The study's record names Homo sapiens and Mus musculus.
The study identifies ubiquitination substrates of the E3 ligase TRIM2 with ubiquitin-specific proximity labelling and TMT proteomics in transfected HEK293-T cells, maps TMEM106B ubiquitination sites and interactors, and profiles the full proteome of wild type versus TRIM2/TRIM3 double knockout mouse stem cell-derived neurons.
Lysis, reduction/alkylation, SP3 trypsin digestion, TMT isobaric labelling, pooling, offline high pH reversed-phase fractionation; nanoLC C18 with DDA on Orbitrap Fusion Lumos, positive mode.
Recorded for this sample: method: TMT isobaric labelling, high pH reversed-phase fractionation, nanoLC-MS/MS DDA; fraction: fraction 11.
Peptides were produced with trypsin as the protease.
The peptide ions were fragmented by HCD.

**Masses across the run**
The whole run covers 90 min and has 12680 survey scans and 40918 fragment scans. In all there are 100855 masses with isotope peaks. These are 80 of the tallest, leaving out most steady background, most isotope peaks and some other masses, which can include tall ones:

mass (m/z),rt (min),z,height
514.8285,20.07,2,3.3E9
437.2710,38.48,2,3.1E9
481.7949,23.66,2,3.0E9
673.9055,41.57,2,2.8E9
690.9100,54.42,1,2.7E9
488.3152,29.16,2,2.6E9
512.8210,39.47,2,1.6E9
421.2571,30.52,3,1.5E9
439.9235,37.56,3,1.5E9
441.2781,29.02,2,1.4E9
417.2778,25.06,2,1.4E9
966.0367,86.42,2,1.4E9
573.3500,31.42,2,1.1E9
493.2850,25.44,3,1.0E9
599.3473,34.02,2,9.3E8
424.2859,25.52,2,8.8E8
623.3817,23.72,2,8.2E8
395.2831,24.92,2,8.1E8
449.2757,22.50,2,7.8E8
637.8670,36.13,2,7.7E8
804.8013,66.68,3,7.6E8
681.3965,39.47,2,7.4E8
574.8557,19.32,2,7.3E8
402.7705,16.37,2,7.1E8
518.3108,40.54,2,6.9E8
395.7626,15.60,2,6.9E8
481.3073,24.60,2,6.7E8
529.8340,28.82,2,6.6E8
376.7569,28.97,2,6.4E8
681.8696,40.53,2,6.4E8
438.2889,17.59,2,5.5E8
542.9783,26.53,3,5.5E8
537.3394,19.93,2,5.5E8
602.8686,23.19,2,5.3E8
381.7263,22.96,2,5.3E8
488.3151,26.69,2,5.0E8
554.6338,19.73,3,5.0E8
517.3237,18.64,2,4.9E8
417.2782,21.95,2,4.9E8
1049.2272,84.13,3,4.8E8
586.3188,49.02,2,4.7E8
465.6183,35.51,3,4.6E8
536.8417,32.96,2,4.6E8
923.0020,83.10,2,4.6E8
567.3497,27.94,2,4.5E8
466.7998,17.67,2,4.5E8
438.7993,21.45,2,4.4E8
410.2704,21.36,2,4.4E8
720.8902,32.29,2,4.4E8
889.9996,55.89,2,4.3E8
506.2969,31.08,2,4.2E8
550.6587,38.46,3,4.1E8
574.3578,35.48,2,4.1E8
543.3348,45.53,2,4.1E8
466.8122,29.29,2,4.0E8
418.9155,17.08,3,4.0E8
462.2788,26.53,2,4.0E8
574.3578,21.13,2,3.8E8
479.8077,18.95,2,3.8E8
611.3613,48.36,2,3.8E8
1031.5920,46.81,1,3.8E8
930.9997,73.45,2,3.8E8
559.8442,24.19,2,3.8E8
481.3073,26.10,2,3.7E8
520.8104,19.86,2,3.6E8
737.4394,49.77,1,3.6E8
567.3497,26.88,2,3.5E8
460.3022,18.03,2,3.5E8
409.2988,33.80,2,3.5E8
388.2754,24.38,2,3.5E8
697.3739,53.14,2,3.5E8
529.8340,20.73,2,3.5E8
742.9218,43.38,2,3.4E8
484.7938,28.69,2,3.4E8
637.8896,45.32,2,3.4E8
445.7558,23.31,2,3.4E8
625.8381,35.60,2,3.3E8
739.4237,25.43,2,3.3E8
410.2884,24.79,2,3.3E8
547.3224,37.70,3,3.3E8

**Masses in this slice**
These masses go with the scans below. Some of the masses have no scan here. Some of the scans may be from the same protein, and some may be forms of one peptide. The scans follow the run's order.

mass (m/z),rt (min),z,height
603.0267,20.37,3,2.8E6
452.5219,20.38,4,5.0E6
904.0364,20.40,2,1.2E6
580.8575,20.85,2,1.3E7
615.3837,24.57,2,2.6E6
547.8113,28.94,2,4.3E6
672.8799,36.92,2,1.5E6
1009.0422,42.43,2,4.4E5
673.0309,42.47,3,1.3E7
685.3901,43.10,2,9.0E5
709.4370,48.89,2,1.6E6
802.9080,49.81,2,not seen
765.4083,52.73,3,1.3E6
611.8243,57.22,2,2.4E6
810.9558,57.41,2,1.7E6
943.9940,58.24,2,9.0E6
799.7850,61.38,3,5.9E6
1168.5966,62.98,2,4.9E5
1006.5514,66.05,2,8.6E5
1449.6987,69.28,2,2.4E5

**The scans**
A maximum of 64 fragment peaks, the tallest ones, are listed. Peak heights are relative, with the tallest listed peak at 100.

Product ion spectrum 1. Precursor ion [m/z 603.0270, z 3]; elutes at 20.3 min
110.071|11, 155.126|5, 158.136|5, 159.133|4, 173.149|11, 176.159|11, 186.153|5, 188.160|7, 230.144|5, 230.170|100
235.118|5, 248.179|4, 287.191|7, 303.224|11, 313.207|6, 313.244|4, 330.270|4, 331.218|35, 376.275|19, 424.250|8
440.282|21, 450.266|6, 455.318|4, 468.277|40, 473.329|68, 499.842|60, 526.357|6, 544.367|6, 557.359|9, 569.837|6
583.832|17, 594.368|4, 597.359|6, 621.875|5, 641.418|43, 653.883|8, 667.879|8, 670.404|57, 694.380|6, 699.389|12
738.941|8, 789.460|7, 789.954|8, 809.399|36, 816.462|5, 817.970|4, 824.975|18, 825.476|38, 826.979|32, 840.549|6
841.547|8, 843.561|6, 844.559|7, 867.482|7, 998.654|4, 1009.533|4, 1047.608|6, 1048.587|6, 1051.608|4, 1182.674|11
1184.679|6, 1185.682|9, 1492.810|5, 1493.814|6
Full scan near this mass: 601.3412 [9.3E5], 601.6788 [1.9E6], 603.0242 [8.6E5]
Potential peptides:
- (tmt)-THPEDK(tmt)PAPK(tmt) (0.99)
From: 5'-3' exoribonuclease 2 (Xrn2, Q9DBR1)
Peaks accounted for: cleaved tag 230.170, y2 473.329, y5²⁺ 499.842, y8²⁺ 670.404, y4 641.418, b2 468.277, b5 809.399, b1 331.218, a2 440.282, y1 376.275, b6²⁺ 583.832, int. PEDK(tmt) 699.389, imm(H) 110.071, a1 303.224, y6²⁺ 557.359, b8²⁺ 667.879, int. PEDK(tmt)PA 867.482, b2-H2O 450.266, y3 544.367, y3-H2O 526.357, y7²⁺ 621.875, int. HP 235.118, y2-H2O 455.318

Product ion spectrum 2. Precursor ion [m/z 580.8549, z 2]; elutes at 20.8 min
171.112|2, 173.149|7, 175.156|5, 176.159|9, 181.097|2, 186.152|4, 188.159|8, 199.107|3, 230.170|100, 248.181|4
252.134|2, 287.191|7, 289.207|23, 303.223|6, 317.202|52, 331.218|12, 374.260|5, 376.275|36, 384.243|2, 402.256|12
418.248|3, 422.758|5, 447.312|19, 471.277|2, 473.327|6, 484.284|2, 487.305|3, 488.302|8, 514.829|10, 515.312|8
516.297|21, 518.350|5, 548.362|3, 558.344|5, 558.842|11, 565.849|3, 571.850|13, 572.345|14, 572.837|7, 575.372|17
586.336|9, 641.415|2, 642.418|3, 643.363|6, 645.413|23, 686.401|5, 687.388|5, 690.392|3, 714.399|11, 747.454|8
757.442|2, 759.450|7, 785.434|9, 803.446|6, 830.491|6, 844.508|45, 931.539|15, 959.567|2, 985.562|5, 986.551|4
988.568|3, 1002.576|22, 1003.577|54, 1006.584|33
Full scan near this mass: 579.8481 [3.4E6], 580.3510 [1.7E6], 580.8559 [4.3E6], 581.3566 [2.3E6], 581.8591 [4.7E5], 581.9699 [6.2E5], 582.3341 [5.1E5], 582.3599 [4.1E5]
Potential peptides:
- (tmt)-TANPTAK(tmt) (0.99)
From: Talin-1 (Tln1, P26039)
Peaks accounted for: cleaved tag 230.170, y1 376.275, y4 645.413, b3 516.297, y2 447.312, parent-NH3²⁺ 572.345, parent-H2O²⁺ 571.850, b2 402.256, b1 331.218, b5 714.399, b6 785.434, a3 488.302, y5 759.450, y6 830.491, a1 303.223, a5 686.401, a2 374.260, y3 548.362, b2-H2O 384.243, a6 757.442

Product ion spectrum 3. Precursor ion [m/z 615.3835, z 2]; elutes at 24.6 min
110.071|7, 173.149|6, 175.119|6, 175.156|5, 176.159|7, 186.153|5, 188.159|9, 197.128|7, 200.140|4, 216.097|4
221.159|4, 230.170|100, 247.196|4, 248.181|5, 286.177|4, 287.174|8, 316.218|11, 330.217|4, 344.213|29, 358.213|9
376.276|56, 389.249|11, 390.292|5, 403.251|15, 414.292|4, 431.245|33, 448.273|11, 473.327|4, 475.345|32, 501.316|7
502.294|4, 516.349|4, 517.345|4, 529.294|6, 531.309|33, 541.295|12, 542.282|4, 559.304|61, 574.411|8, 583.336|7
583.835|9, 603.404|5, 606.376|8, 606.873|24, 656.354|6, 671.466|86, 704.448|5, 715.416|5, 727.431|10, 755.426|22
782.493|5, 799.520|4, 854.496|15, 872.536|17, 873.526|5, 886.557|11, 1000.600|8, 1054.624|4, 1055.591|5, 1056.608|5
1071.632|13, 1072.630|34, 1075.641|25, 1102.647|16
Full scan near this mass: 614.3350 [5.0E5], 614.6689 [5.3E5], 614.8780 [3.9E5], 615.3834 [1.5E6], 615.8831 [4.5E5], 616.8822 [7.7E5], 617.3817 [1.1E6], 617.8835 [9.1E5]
Potential peptides:
- (tmt)-NSQPVVK(tmt) (0.99)
From: Ectonucleoside triphosphate diphosphohydrolase 7 (Entpd7, Q3TCT4)
Peaks accounted for: cleaved tag 230.170, y4 671.466, b3 559.304, y1 376.276, b2 431.245, a3 531.309, y2 475.345, b1 344.213, parent-NH3²⁺ 606.873, b5 755.426, a2 403.251, b6 854.496, b3-H2O 541.295, y6 886.557, a1 316.218, a5 727.431, parent-H2O²⁺ 606.376, y3 574.411, int. PV 197.128, b4 656.354, y5-NH3 782.493, y5 799.520, int. SQ 216.097, b3-NH3 542.282

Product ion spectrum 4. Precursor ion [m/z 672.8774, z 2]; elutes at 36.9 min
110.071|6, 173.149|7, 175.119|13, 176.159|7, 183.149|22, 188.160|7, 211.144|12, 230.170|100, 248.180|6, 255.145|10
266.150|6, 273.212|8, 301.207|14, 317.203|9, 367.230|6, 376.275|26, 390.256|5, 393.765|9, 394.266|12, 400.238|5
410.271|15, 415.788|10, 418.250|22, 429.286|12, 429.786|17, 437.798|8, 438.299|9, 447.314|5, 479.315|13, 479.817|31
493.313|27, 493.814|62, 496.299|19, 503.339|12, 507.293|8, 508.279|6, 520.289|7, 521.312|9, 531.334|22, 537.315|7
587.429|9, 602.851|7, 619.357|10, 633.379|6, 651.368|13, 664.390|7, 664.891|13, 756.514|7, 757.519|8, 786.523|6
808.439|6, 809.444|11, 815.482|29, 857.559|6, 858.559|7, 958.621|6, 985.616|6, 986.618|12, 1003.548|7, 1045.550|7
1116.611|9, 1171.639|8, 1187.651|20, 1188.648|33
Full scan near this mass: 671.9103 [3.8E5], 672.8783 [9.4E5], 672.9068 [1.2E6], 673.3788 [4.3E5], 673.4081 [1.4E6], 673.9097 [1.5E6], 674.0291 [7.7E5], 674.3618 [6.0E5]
Potential peptides:
- (tmt)-AFTTGTPPAPR (0.90)
From: Leucine-zipper-like transcriptional regulator 1 (Lztr1, Q9CQ33)
Peaks accounted for: cleaved tag 230.170, b1 301.207, y1 175.119, y2-NH3 255.145, a1 273.212, y5-NH3 520.289, y5 537.315, b6 808.439

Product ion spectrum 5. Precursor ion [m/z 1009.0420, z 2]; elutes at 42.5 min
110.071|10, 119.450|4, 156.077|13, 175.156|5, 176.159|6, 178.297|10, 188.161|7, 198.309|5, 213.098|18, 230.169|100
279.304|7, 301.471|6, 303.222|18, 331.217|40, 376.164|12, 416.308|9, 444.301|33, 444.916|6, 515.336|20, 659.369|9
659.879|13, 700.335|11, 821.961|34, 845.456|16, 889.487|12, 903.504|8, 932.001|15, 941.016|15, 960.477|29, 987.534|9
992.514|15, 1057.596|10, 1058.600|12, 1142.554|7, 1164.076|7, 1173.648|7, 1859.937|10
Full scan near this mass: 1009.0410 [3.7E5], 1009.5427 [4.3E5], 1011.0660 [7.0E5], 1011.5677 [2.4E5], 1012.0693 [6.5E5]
Potential peptides:
- (tmt)-TLASQDDK(tmt)PLNYGH (0.99)
From: NF-kappa-B-activating protein (Nkap, Q9D0F4)
Peaks accounted for: cleaved tag 230.169, b1 331.217, b2 444.301, b7 960.477, b3 515.336, y2 213.098, a1 303.222, b6 845.456, y1 156.077, y7 iso1 1058.600, y3 376.164, y6 700.335, y7 1057.596, imm(H) 110.071, b8²⁺ 659.369, a2 416.308

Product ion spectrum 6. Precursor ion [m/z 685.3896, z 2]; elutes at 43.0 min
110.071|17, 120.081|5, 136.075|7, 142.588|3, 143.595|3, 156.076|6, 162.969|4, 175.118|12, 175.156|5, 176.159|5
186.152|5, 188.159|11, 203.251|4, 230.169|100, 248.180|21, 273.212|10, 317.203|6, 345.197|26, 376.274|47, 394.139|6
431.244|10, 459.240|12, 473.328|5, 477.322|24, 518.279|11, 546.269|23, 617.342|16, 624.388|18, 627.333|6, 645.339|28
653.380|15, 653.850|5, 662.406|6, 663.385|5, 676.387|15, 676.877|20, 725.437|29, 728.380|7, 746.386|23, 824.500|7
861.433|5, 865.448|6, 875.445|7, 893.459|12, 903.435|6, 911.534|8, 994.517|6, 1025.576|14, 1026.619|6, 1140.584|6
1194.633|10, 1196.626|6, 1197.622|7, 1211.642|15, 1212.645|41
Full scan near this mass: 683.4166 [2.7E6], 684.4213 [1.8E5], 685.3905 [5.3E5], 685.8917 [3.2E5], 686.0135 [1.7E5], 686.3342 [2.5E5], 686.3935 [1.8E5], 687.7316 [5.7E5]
Potential peptides:
- (tmt)-DNSVTFTK(tmt) (0.99)
From: DNA polymerase zeta catalytic subunit (Rev3l, Q61493)
Peaks accounted for: cleaved tag 230.169, y1 376.274, y4 725.437, b4 645.339, b1 345.197, y2 477.322, b3 546.269, b5 746.386, parent-NH3²⁺ 676.877, y3 624.388, a4 617.342, parent-H2O²⁺ 676.387, y7 1025.576, b2 459.240, b6 893.459, a3 518.279, a2 431.244, y6 911.534, b6-H2O 875.445, b5-H2O 728.380, y5 824.500, b7 994.517, a1 317.203, b4-H2O 627.333, imm(F) 120.081

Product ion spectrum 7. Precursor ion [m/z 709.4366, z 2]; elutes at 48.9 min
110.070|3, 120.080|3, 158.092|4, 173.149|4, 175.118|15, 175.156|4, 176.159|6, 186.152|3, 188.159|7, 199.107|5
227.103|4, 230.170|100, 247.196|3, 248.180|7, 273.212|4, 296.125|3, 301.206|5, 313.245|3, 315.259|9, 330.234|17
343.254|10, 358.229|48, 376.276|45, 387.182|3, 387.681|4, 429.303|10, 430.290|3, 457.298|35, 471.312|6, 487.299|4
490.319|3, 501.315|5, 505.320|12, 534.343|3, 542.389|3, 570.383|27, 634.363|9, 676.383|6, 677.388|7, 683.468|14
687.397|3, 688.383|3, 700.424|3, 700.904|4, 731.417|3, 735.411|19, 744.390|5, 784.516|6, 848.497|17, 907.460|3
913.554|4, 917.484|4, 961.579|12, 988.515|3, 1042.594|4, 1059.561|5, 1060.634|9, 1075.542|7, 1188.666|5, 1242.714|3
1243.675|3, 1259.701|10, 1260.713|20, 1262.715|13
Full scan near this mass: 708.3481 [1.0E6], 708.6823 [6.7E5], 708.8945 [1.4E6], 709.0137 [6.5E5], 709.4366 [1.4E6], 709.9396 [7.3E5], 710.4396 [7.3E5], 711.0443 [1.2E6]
Potential peptides:
- (tmt)-QVILTEEK(tmt) (0.99)
From: DNA polymerase zeta catalytic subunit (Rev3l, Q61493)
Peaks accounted for: cleaved tag 230.170, b1 358.229, y1 376.276, b2 457.298, b3 570.383, y4 735.411, a1 330.234, y5 848.497, b4 683.468, y6 961.579, y2 505.320, a2 429.303, y3 634.363, b5 784.516, b7 1042.594, b6 913.554, a3 542.389

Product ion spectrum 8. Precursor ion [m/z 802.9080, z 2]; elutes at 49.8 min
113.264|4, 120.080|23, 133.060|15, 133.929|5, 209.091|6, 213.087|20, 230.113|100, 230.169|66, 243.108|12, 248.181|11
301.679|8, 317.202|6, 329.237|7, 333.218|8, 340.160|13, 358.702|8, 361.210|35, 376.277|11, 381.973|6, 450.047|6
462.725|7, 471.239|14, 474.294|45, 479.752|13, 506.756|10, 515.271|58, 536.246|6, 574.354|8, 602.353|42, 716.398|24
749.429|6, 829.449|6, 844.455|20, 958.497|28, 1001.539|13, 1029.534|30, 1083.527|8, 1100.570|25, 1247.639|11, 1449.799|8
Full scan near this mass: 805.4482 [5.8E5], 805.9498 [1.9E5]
Potential peptides:
- (tmt)-MIQNQNAAFQPN (0.99)
From: 5'-3' exoribonuclease 2 (Xrn2, Q9DBR1)
Peaks accounted for: y2 230.113, cleaved tag 230.169, b2 474.294, b3 602.353, b1 361.210, b7 1029.534, b6 958.497, b8 1100.570, b4 716.398, imm(F) 120.080, y2-NH3 213.087, b5 844.455, y1 133.060, a7 1001.539, y3-H2O 340.160, int. QN 243.108, b9 1247.639, a1 333.218, a3 574.354

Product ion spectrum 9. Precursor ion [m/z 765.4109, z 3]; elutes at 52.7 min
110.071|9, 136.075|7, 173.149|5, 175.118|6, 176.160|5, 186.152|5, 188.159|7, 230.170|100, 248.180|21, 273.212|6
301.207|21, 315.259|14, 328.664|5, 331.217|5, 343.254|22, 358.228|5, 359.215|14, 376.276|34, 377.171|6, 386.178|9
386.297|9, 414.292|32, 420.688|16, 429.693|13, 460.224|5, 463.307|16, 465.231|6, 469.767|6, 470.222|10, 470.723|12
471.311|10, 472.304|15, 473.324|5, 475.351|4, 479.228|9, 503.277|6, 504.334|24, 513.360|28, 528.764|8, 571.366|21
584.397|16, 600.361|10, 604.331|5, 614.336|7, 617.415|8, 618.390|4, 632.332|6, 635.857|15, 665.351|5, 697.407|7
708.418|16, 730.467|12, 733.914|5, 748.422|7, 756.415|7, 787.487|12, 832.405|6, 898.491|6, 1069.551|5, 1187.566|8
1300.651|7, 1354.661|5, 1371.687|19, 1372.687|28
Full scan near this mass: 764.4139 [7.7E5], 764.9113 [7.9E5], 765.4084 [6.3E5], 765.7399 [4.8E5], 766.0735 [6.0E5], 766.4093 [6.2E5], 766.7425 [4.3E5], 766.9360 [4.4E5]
Potential peptides:
- (tmt)-DDSHSSVVYSSIGPGISK(tmt) via the M+1 peak (0.99)
From: DNA polymerase zeta catalytic subunit (Rev3l, Q61493)
Peaks accounted for: cleaved tag 230.170, y1 376.276, b6-H2O²⁺ 420.688, y2 463.307, b6²⁺ 429.693, y5 730.467, y6 787.487, b7-H2O²⁺ iso1 470.723, b7-H2O²⁺ 470.222, b5²⁺ 386.178, b7²⁺ 479.228, imm(H) 110.071, b8²⁺ 528.764, imm(Y) 136.075, b5-H2O²⁺ 377.171, b2 460.224

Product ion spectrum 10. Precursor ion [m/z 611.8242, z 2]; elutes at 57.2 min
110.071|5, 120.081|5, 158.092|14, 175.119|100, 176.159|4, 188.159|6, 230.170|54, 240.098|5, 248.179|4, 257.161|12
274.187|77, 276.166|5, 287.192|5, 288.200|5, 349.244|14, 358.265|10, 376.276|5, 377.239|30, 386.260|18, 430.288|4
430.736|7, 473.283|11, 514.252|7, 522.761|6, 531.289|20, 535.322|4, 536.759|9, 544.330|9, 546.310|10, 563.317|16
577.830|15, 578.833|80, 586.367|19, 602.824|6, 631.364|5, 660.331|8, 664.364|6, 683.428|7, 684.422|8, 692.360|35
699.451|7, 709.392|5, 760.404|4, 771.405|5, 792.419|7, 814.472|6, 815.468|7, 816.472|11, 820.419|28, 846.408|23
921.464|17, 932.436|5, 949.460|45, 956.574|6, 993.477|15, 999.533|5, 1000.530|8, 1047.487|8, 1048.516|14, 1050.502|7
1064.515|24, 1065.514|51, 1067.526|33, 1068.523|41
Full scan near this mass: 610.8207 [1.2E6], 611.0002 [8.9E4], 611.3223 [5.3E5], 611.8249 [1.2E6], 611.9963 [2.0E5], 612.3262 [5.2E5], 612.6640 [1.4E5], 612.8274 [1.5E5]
Potential peptides:
- (tmt)-FWEQEVR (0.99)
From: Phosphoenolpyruvate carboxykinase [GTP], mitochondrial (Pck2, Q8BH04)
Peaks accounted for: y1 175.119, y2 274.187, cleaved tag 230.170, b5 949.460, b3 692.360, b1 377.239, b4 820.419, y6 846.408, y4 531.289, a5 921.464, b2 563.317, y1-NH3 158.092, a1 349.244, y2-NH3 257.161, y5 660.331, a4 792.419, a3 664.364, parent-H2O²⁺ 602.824, imm(F) 120.081, b5-NH3 932.436, a2 535.322

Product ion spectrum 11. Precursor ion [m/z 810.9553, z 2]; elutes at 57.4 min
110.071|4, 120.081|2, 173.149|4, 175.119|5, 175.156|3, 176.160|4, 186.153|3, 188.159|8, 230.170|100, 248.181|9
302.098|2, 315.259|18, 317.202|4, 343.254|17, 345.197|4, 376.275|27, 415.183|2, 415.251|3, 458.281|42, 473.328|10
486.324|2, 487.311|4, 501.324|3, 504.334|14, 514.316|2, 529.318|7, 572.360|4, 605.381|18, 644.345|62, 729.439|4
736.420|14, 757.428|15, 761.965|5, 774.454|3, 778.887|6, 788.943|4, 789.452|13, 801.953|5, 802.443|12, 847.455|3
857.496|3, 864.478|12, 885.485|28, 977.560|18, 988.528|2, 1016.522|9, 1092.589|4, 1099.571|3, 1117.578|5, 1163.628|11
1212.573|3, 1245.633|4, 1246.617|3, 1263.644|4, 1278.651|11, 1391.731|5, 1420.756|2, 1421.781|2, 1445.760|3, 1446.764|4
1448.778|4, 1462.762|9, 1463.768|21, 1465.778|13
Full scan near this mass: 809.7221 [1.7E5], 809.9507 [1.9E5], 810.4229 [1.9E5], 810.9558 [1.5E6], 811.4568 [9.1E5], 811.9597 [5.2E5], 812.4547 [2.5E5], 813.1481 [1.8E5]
Potential peptides:
- (tmt)-IDADIQMTQK(tmt) (0.99)
From: Rab-like protein 2A (Rabl2, E9Q9D5)
Peaks accounted for: cleaved tag 230.170, b4 644.345, b2 458.281, b6 885.485, y1 376.275, y3 605.381, a1 315.259, y6 977.560, b1 343.254, b5 757.428, y2 504.334, y4 736.420, y5 864.478, parent-NH3²⁺ 802.443, y9 1278.651, y8 1163.628, b7 1016.522, b3 529.318, b8 1117.578, parent-H2O²⁺ 801.953, y7 1092.589, a5 729.439, y2-NH3 487.311, b9 1245.633, y5-NH3 847.455, a6 857.496, b8-H2O 1099.571, a3 501.324, a7 988.528, int. DAD 302.098, y2-H2O 486.324, int. DADI 415.183

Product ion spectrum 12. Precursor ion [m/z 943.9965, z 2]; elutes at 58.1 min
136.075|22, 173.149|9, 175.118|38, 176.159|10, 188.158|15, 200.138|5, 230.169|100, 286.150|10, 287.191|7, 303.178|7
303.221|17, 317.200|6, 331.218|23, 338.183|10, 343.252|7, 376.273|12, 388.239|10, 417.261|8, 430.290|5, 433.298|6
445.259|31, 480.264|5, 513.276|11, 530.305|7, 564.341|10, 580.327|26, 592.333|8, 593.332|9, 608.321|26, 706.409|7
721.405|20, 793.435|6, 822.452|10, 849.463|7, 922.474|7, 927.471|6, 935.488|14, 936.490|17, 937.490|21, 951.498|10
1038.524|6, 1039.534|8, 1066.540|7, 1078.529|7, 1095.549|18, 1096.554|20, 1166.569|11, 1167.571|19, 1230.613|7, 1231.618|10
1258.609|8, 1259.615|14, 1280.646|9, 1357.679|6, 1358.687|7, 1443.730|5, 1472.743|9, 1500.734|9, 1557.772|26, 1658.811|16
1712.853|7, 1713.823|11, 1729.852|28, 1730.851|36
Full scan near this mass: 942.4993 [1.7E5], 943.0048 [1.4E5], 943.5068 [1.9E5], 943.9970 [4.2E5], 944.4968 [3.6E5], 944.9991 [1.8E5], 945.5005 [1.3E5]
Potential peptides:
- (tmt)-TGGYLTESGYVNLQR (0.99)
From: 5'-3' exoribonuclease 2 (Xrn2, Q9DBR1)
Peaks accounted for: cleaved tag 230.169, y1 175.118, b3 445.259, a4 580.327, b4 608.321, b1 331.218, imm(Y) 136.075, b5 721.405, b9 iso1 1096.554, b9 1095.549, y8 936.490, a1 303.221, parent-NH3²⁺ 935.488, y10 1166.569, y4-NH3 513.276, b7 951.498, a10 iso1 1231.618, b6 822.452, b2 388.239, y2-NH3 286.150, a3 417.261, b10 1258.609, b8 iso1 1039.534, y7 849.463, a10 1230.613, b11 iso1 1358.687, y2 303.178, b14 1712.853, y4 530.305, b8 1038.524, b11 1357.679

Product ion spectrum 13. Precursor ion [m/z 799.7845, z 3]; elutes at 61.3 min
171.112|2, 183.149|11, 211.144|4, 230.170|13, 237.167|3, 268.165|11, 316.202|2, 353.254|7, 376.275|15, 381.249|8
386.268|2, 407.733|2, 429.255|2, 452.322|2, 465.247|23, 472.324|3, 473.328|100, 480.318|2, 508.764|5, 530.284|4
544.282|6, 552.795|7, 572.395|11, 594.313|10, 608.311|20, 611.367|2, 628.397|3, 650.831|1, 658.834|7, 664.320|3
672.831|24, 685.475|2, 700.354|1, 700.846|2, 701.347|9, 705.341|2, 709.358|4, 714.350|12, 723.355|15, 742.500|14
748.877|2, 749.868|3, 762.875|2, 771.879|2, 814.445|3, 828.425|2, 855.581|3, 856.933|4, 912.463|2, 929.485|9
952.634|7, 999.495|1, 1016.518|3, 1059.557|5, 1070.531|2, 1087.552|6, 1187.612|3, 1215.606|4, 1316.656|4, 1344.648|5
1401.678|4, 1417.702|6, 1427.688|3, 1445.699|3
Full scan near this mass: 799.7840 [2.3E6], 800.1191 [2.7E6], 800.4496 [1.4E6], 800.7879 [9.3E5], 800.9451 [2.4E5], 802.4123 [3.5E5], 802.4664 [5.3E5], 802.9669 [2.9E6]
Potential peptides:
- (tmt)-RLEGEDSAQETPIGLVPK(tmt) (0.99)
From: Phosphoenolpyruvate carboxykinase [GTP], mitochondrial (Pck2, Q8BH04)
Peaks accounted for: y2 473.328, b10²⁺ 672.831, b6²⁺ 465.247, b9²⁺ 608.311, y1 376.275, b11²⁺ 723.355, y5 742.500, cleaved tag 230.170, b11-H2O²⁺ 714.350, int. PI-CO 183.149, y3 572.395, int. PIG 268.165, b6 929.485, int. PIGL 381.249, y7 952.634, b8 1087.552, a11 1417.702, b8²⁺ 544.282, b10 1344.648, b7²⁺ 508.764, a8 1059.557, b14²⁺ 856.933, a10 1316.656, b9 1215.606, int. PI 211.144, b3 628.397, b11 1445.699, b11-H2O 1427.688, b7 1016.518, a9 1187.612, y2²⁺ 237.167, b10-NH3²⁺ 664.320, y6 855.581, b1 386.268, int. PIGLV 480.318, b12²⁺ 771.879, b6-NH3 912.463, y4 685.475, b12-H2O²⁺ 762.875, b5²⁺ 407.733, b13²⁺ 828.425, b8-NH3 1070.531, b3-NH3 611.367, int. IG 171.112, b7-NH3 999.495

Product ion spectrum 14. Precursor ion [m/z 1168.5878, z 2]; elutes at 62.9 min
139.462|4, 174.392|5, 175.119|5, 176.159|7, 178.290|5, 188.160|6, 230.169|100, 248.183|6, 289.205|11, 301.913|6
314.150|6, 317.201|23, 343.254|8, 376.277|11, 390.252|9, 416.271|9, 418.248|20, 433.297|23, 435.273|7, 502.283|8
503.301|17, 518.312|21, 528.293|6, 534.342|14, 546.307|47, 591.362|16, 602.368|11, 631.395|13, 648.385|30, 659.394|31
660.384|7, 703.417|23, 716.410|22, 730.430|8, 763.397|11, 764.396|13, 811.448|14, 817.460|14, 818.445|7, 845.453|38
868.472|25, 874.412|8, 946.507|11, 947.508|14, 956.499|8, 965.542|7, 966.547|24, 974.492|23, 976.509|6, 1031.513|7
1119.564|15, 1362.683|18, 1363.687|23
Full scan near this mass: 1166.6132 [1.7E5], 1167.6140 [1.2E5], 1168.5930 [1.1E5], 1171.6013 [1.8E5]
Potential peptides:
- (tmt)-STQLGEEPFSYGYGGTGK(tmt) (0.90)
From: Heterogeneous nuclear ribonucleoprotein U-like protein 1 (Hnrnpul1, Q8VDM6)
Peaks accounted for: cleaved tag 230.169, b3 546.307, b6 845.453, b4 659.394, y5 648.385, y7 868.472, y2 433.297, b7 974.492, y11 iso1 1363.687, b1 317.201, b5 716.410, a3 518.312, b2 418.248, y11 1362.683, y4 591.362, y3 534.342, a6 817.460, y6 811.448, a4 631.395, y1 376.277, a7 946.507, a1 289.205, a2 390.252, y2-NH3 416.271, b7-H2O 956.499, b3-H2O 528.293

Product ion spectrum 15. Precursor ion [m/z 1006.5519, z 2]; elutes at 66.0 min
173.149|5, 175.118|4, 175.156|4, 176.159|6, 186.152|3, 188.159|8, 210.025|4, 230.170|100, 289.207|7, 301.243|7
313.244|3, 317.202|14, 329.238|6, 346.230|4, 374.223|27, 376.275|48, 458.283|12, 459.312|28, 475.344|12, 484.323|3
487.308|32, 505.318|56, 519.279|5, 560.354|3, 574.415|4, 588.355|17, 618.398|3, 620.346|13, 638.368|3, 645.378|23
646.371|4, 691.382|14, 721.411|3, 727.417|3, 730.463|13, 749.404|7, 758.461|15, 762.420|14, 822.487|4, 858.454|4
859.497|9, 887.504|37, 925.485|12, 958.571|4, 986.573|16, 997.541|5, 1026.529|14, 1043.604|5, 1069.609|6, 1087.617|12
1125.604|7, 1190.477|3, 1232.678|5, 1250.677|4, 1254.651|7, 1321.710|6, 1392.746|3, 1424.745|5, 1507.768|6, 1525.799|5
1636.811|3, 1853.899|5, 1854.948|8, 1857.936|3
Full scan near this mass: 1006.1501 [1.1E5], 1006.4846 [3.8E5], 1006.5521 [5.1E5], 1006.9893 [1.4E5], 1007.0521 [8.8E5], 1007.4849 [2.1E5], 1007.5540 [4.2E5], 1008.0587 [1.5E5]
Potential peptides:
- (tmt)-SGITGLEVTYAADEK(tmt) (0.99)
From: DNA polymerase zeta catalytic subunit (Rev3l, Q61493)
Peaks accounted for: cleaved tag 230.170, y2 505.318, y1 376.275, b7 887.504, b3 487.308, a3 459.312, b2 374.223, b5 645.378, b4 588.355, b8 986.573, b6 758.461, y4 691.382, b1 317.202, y7 1026.529, y5 762.420, a6 730.463, y3 620.346, b9 1087.617, y6 925.485, y8 1125.604, a1 289.207, y9 1254.651, b9-H2O 1069.609, b13 1507.768, b11 1321.710, parent-H2O²⁺ 997.541, b10-H2O 1232.678, y12 1525.799, y11 1424.745, b10 1250.677, a8 958.571, a2 346.230, b14 1636.811, b12 1392.746

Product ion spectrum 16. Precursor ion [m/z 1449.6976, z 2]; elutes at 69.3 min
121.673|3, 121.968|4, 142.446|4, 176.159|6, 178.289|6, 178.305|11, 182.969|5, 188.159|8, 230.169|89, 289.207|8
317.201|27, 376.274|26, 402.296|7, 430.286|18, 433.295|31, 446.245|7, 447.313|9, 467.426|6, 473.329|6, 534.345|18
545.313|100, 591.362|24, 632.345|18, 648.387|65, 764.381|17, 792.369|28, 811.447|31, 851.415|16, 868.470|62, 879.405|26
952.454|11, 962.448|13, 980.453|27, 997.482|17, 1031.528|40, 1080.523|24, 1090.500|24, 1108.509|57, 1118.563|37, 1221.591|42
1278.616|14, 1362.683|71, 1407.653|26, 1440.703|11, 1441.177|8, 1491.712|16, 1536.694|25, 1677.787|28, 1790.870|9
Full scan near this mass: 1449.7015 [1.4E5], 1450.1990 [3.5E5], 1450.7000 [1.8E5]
Against scan 14, this peptide measures about 562.22 Da heavier. Recurring here: that scan's y1, y2, y3, y4, y5, y6, y7 and y11. Moved by the same mass: scan 14's b2 to 980.453 (b7 here), b3 to 1108.509 (b8 here), b4 to 1221.591 (b9 here), b5 to 1278.616 (b10 here), b6 to 1407.653 (b11 here).
Potential peptides:
- (tmt)-SLDSC(cam)STQLGEEPFSYGYGGTGK(tmt) (0.99)
From: Heterogeneous nuclear ribonucleoprotein U-like protein 1 (Hnrnpul1, Q8VDM6)
Peaks accounted for: b3 545.313, cleaved tag 230.169, y11 1362.683, y5 648.387, y7 868.470, b8 1108.509, b9 1221.591, y8 1031.528, y9 1118.563, y2 433.295, y6 811.447, y14 1677.787, b5 792.369, b7 980.453, b1 317.201, b11 1407.653, b6 879.405, y1 376.274, b12 1536.694, y4 591.362, b8-H2O 1090.500, y3 534.345, b2 430.286, b4 632.345, a5 764.381, y12 1491.712, a6 851.415, b10 1278.616, b7-H2O 962.448, a7 952.454, y15 1790.870, parent-NH3²⁺ 1441.177, a1 289.207

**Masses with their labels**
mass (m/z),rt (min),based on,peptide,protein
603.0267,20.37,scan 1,(tmt)-THPEDK(tmt)PAPK(tmt),Xrn2
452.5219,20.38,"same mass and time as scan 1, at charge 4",(tmt)-THPEDK(tmt)PAPK(tmt),Xrn2
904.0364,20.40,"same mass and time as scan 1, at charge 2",(tmt)-THPEDK(tmt)PAPK(tmt),Xrn2
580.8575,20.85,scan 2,(tmt)-TANPTAK(tmt),Tln1
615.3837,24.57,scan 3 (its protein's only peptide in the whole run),(tmt)-NSQPVVK(tmt),Entpd7 (rests on one peptide)
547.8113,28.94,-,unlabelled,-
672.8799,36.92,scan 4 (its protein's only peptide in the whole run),(tmt)-AFTTGTPPAPR,Lztr1 (rests on one peptide)
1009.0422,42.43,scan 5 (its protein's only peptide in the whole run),(tmt)-TLASQDDK(tmt)PLNYGH,Nkap (rests on one peptide)
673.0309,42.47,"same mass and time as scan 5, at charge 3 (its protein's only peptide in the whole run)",(tmt)-TLASQDDK(tmt)PLNYGH,Nkap (rests on one peptide)
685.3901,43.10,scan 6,(tmt)-DNSVTFTK(tmt),Rev3l
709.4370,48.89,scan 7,(tmt)-QVILTEEK(tmt),Rev3l
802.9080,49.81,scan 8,(tmt)-MIQNQNAAFQPN,Xrn2
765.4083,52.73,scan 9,(tmt)-DDSHSSVVYSSIGPGISK(tmt) via the M+1 peak,Rev3l
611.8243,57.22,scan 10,(tmt)-FWEQEVR,Pck2
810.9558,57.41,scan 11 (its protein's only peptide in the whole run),(tmt)-IDADIQMTQK(tmt),Rabl2 (rests on one peptide)
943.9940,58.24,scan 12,(tmt)-TGGYLTESGYVNLQR,Xrn2
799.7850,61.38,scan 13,(tmt)-RLEGEDSAQETPIGLVPK(tmt),Pck2
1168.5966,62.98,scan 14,(tmt)-STQLGEEPFSYGYGGTGK(tmt),Hnrnpul1
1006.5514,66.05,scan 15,(tmt)-SGITGLEVTYAADEK(tmt),Rev3l
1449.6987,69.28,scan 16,(tmt)-SLDSC(cam)STQLGEEPFSYGYGGTGK(tmt),Hnrnpul1

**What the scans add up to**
- Scans 1, 8 and 12: 3 peptides of 5'-3' exoribonuclease 2 (Xrn2, Q9DBR1). These scans cover residues 63-72, 374-388 and 896-907 of its 951 residues.
- Scans 6, 7, 9 and 15: 4 peptides of DNA polymerase zeta catalytic subunit (Rev3l, Q61493). These scans cover residues 610-617, 1002-1009, 1315-1332 and 2361-2375 of its 3122 residues.
- Scans 10 and 13: 2 peptides of Phosphoenolpyruvate carboxykinase [GTP], mitochondrial (Pck2, Q8BH04). These scans cover residues 561-578 and 602-608 of its 640 residues.
- Scans 14 and 16: 2 peptides of Heterogeneous nuclear ribonucleoprotein U-like protein 1 (Hnrnpul1, Q8VDM6). These scans cover residues 288-310 of its 859 residues.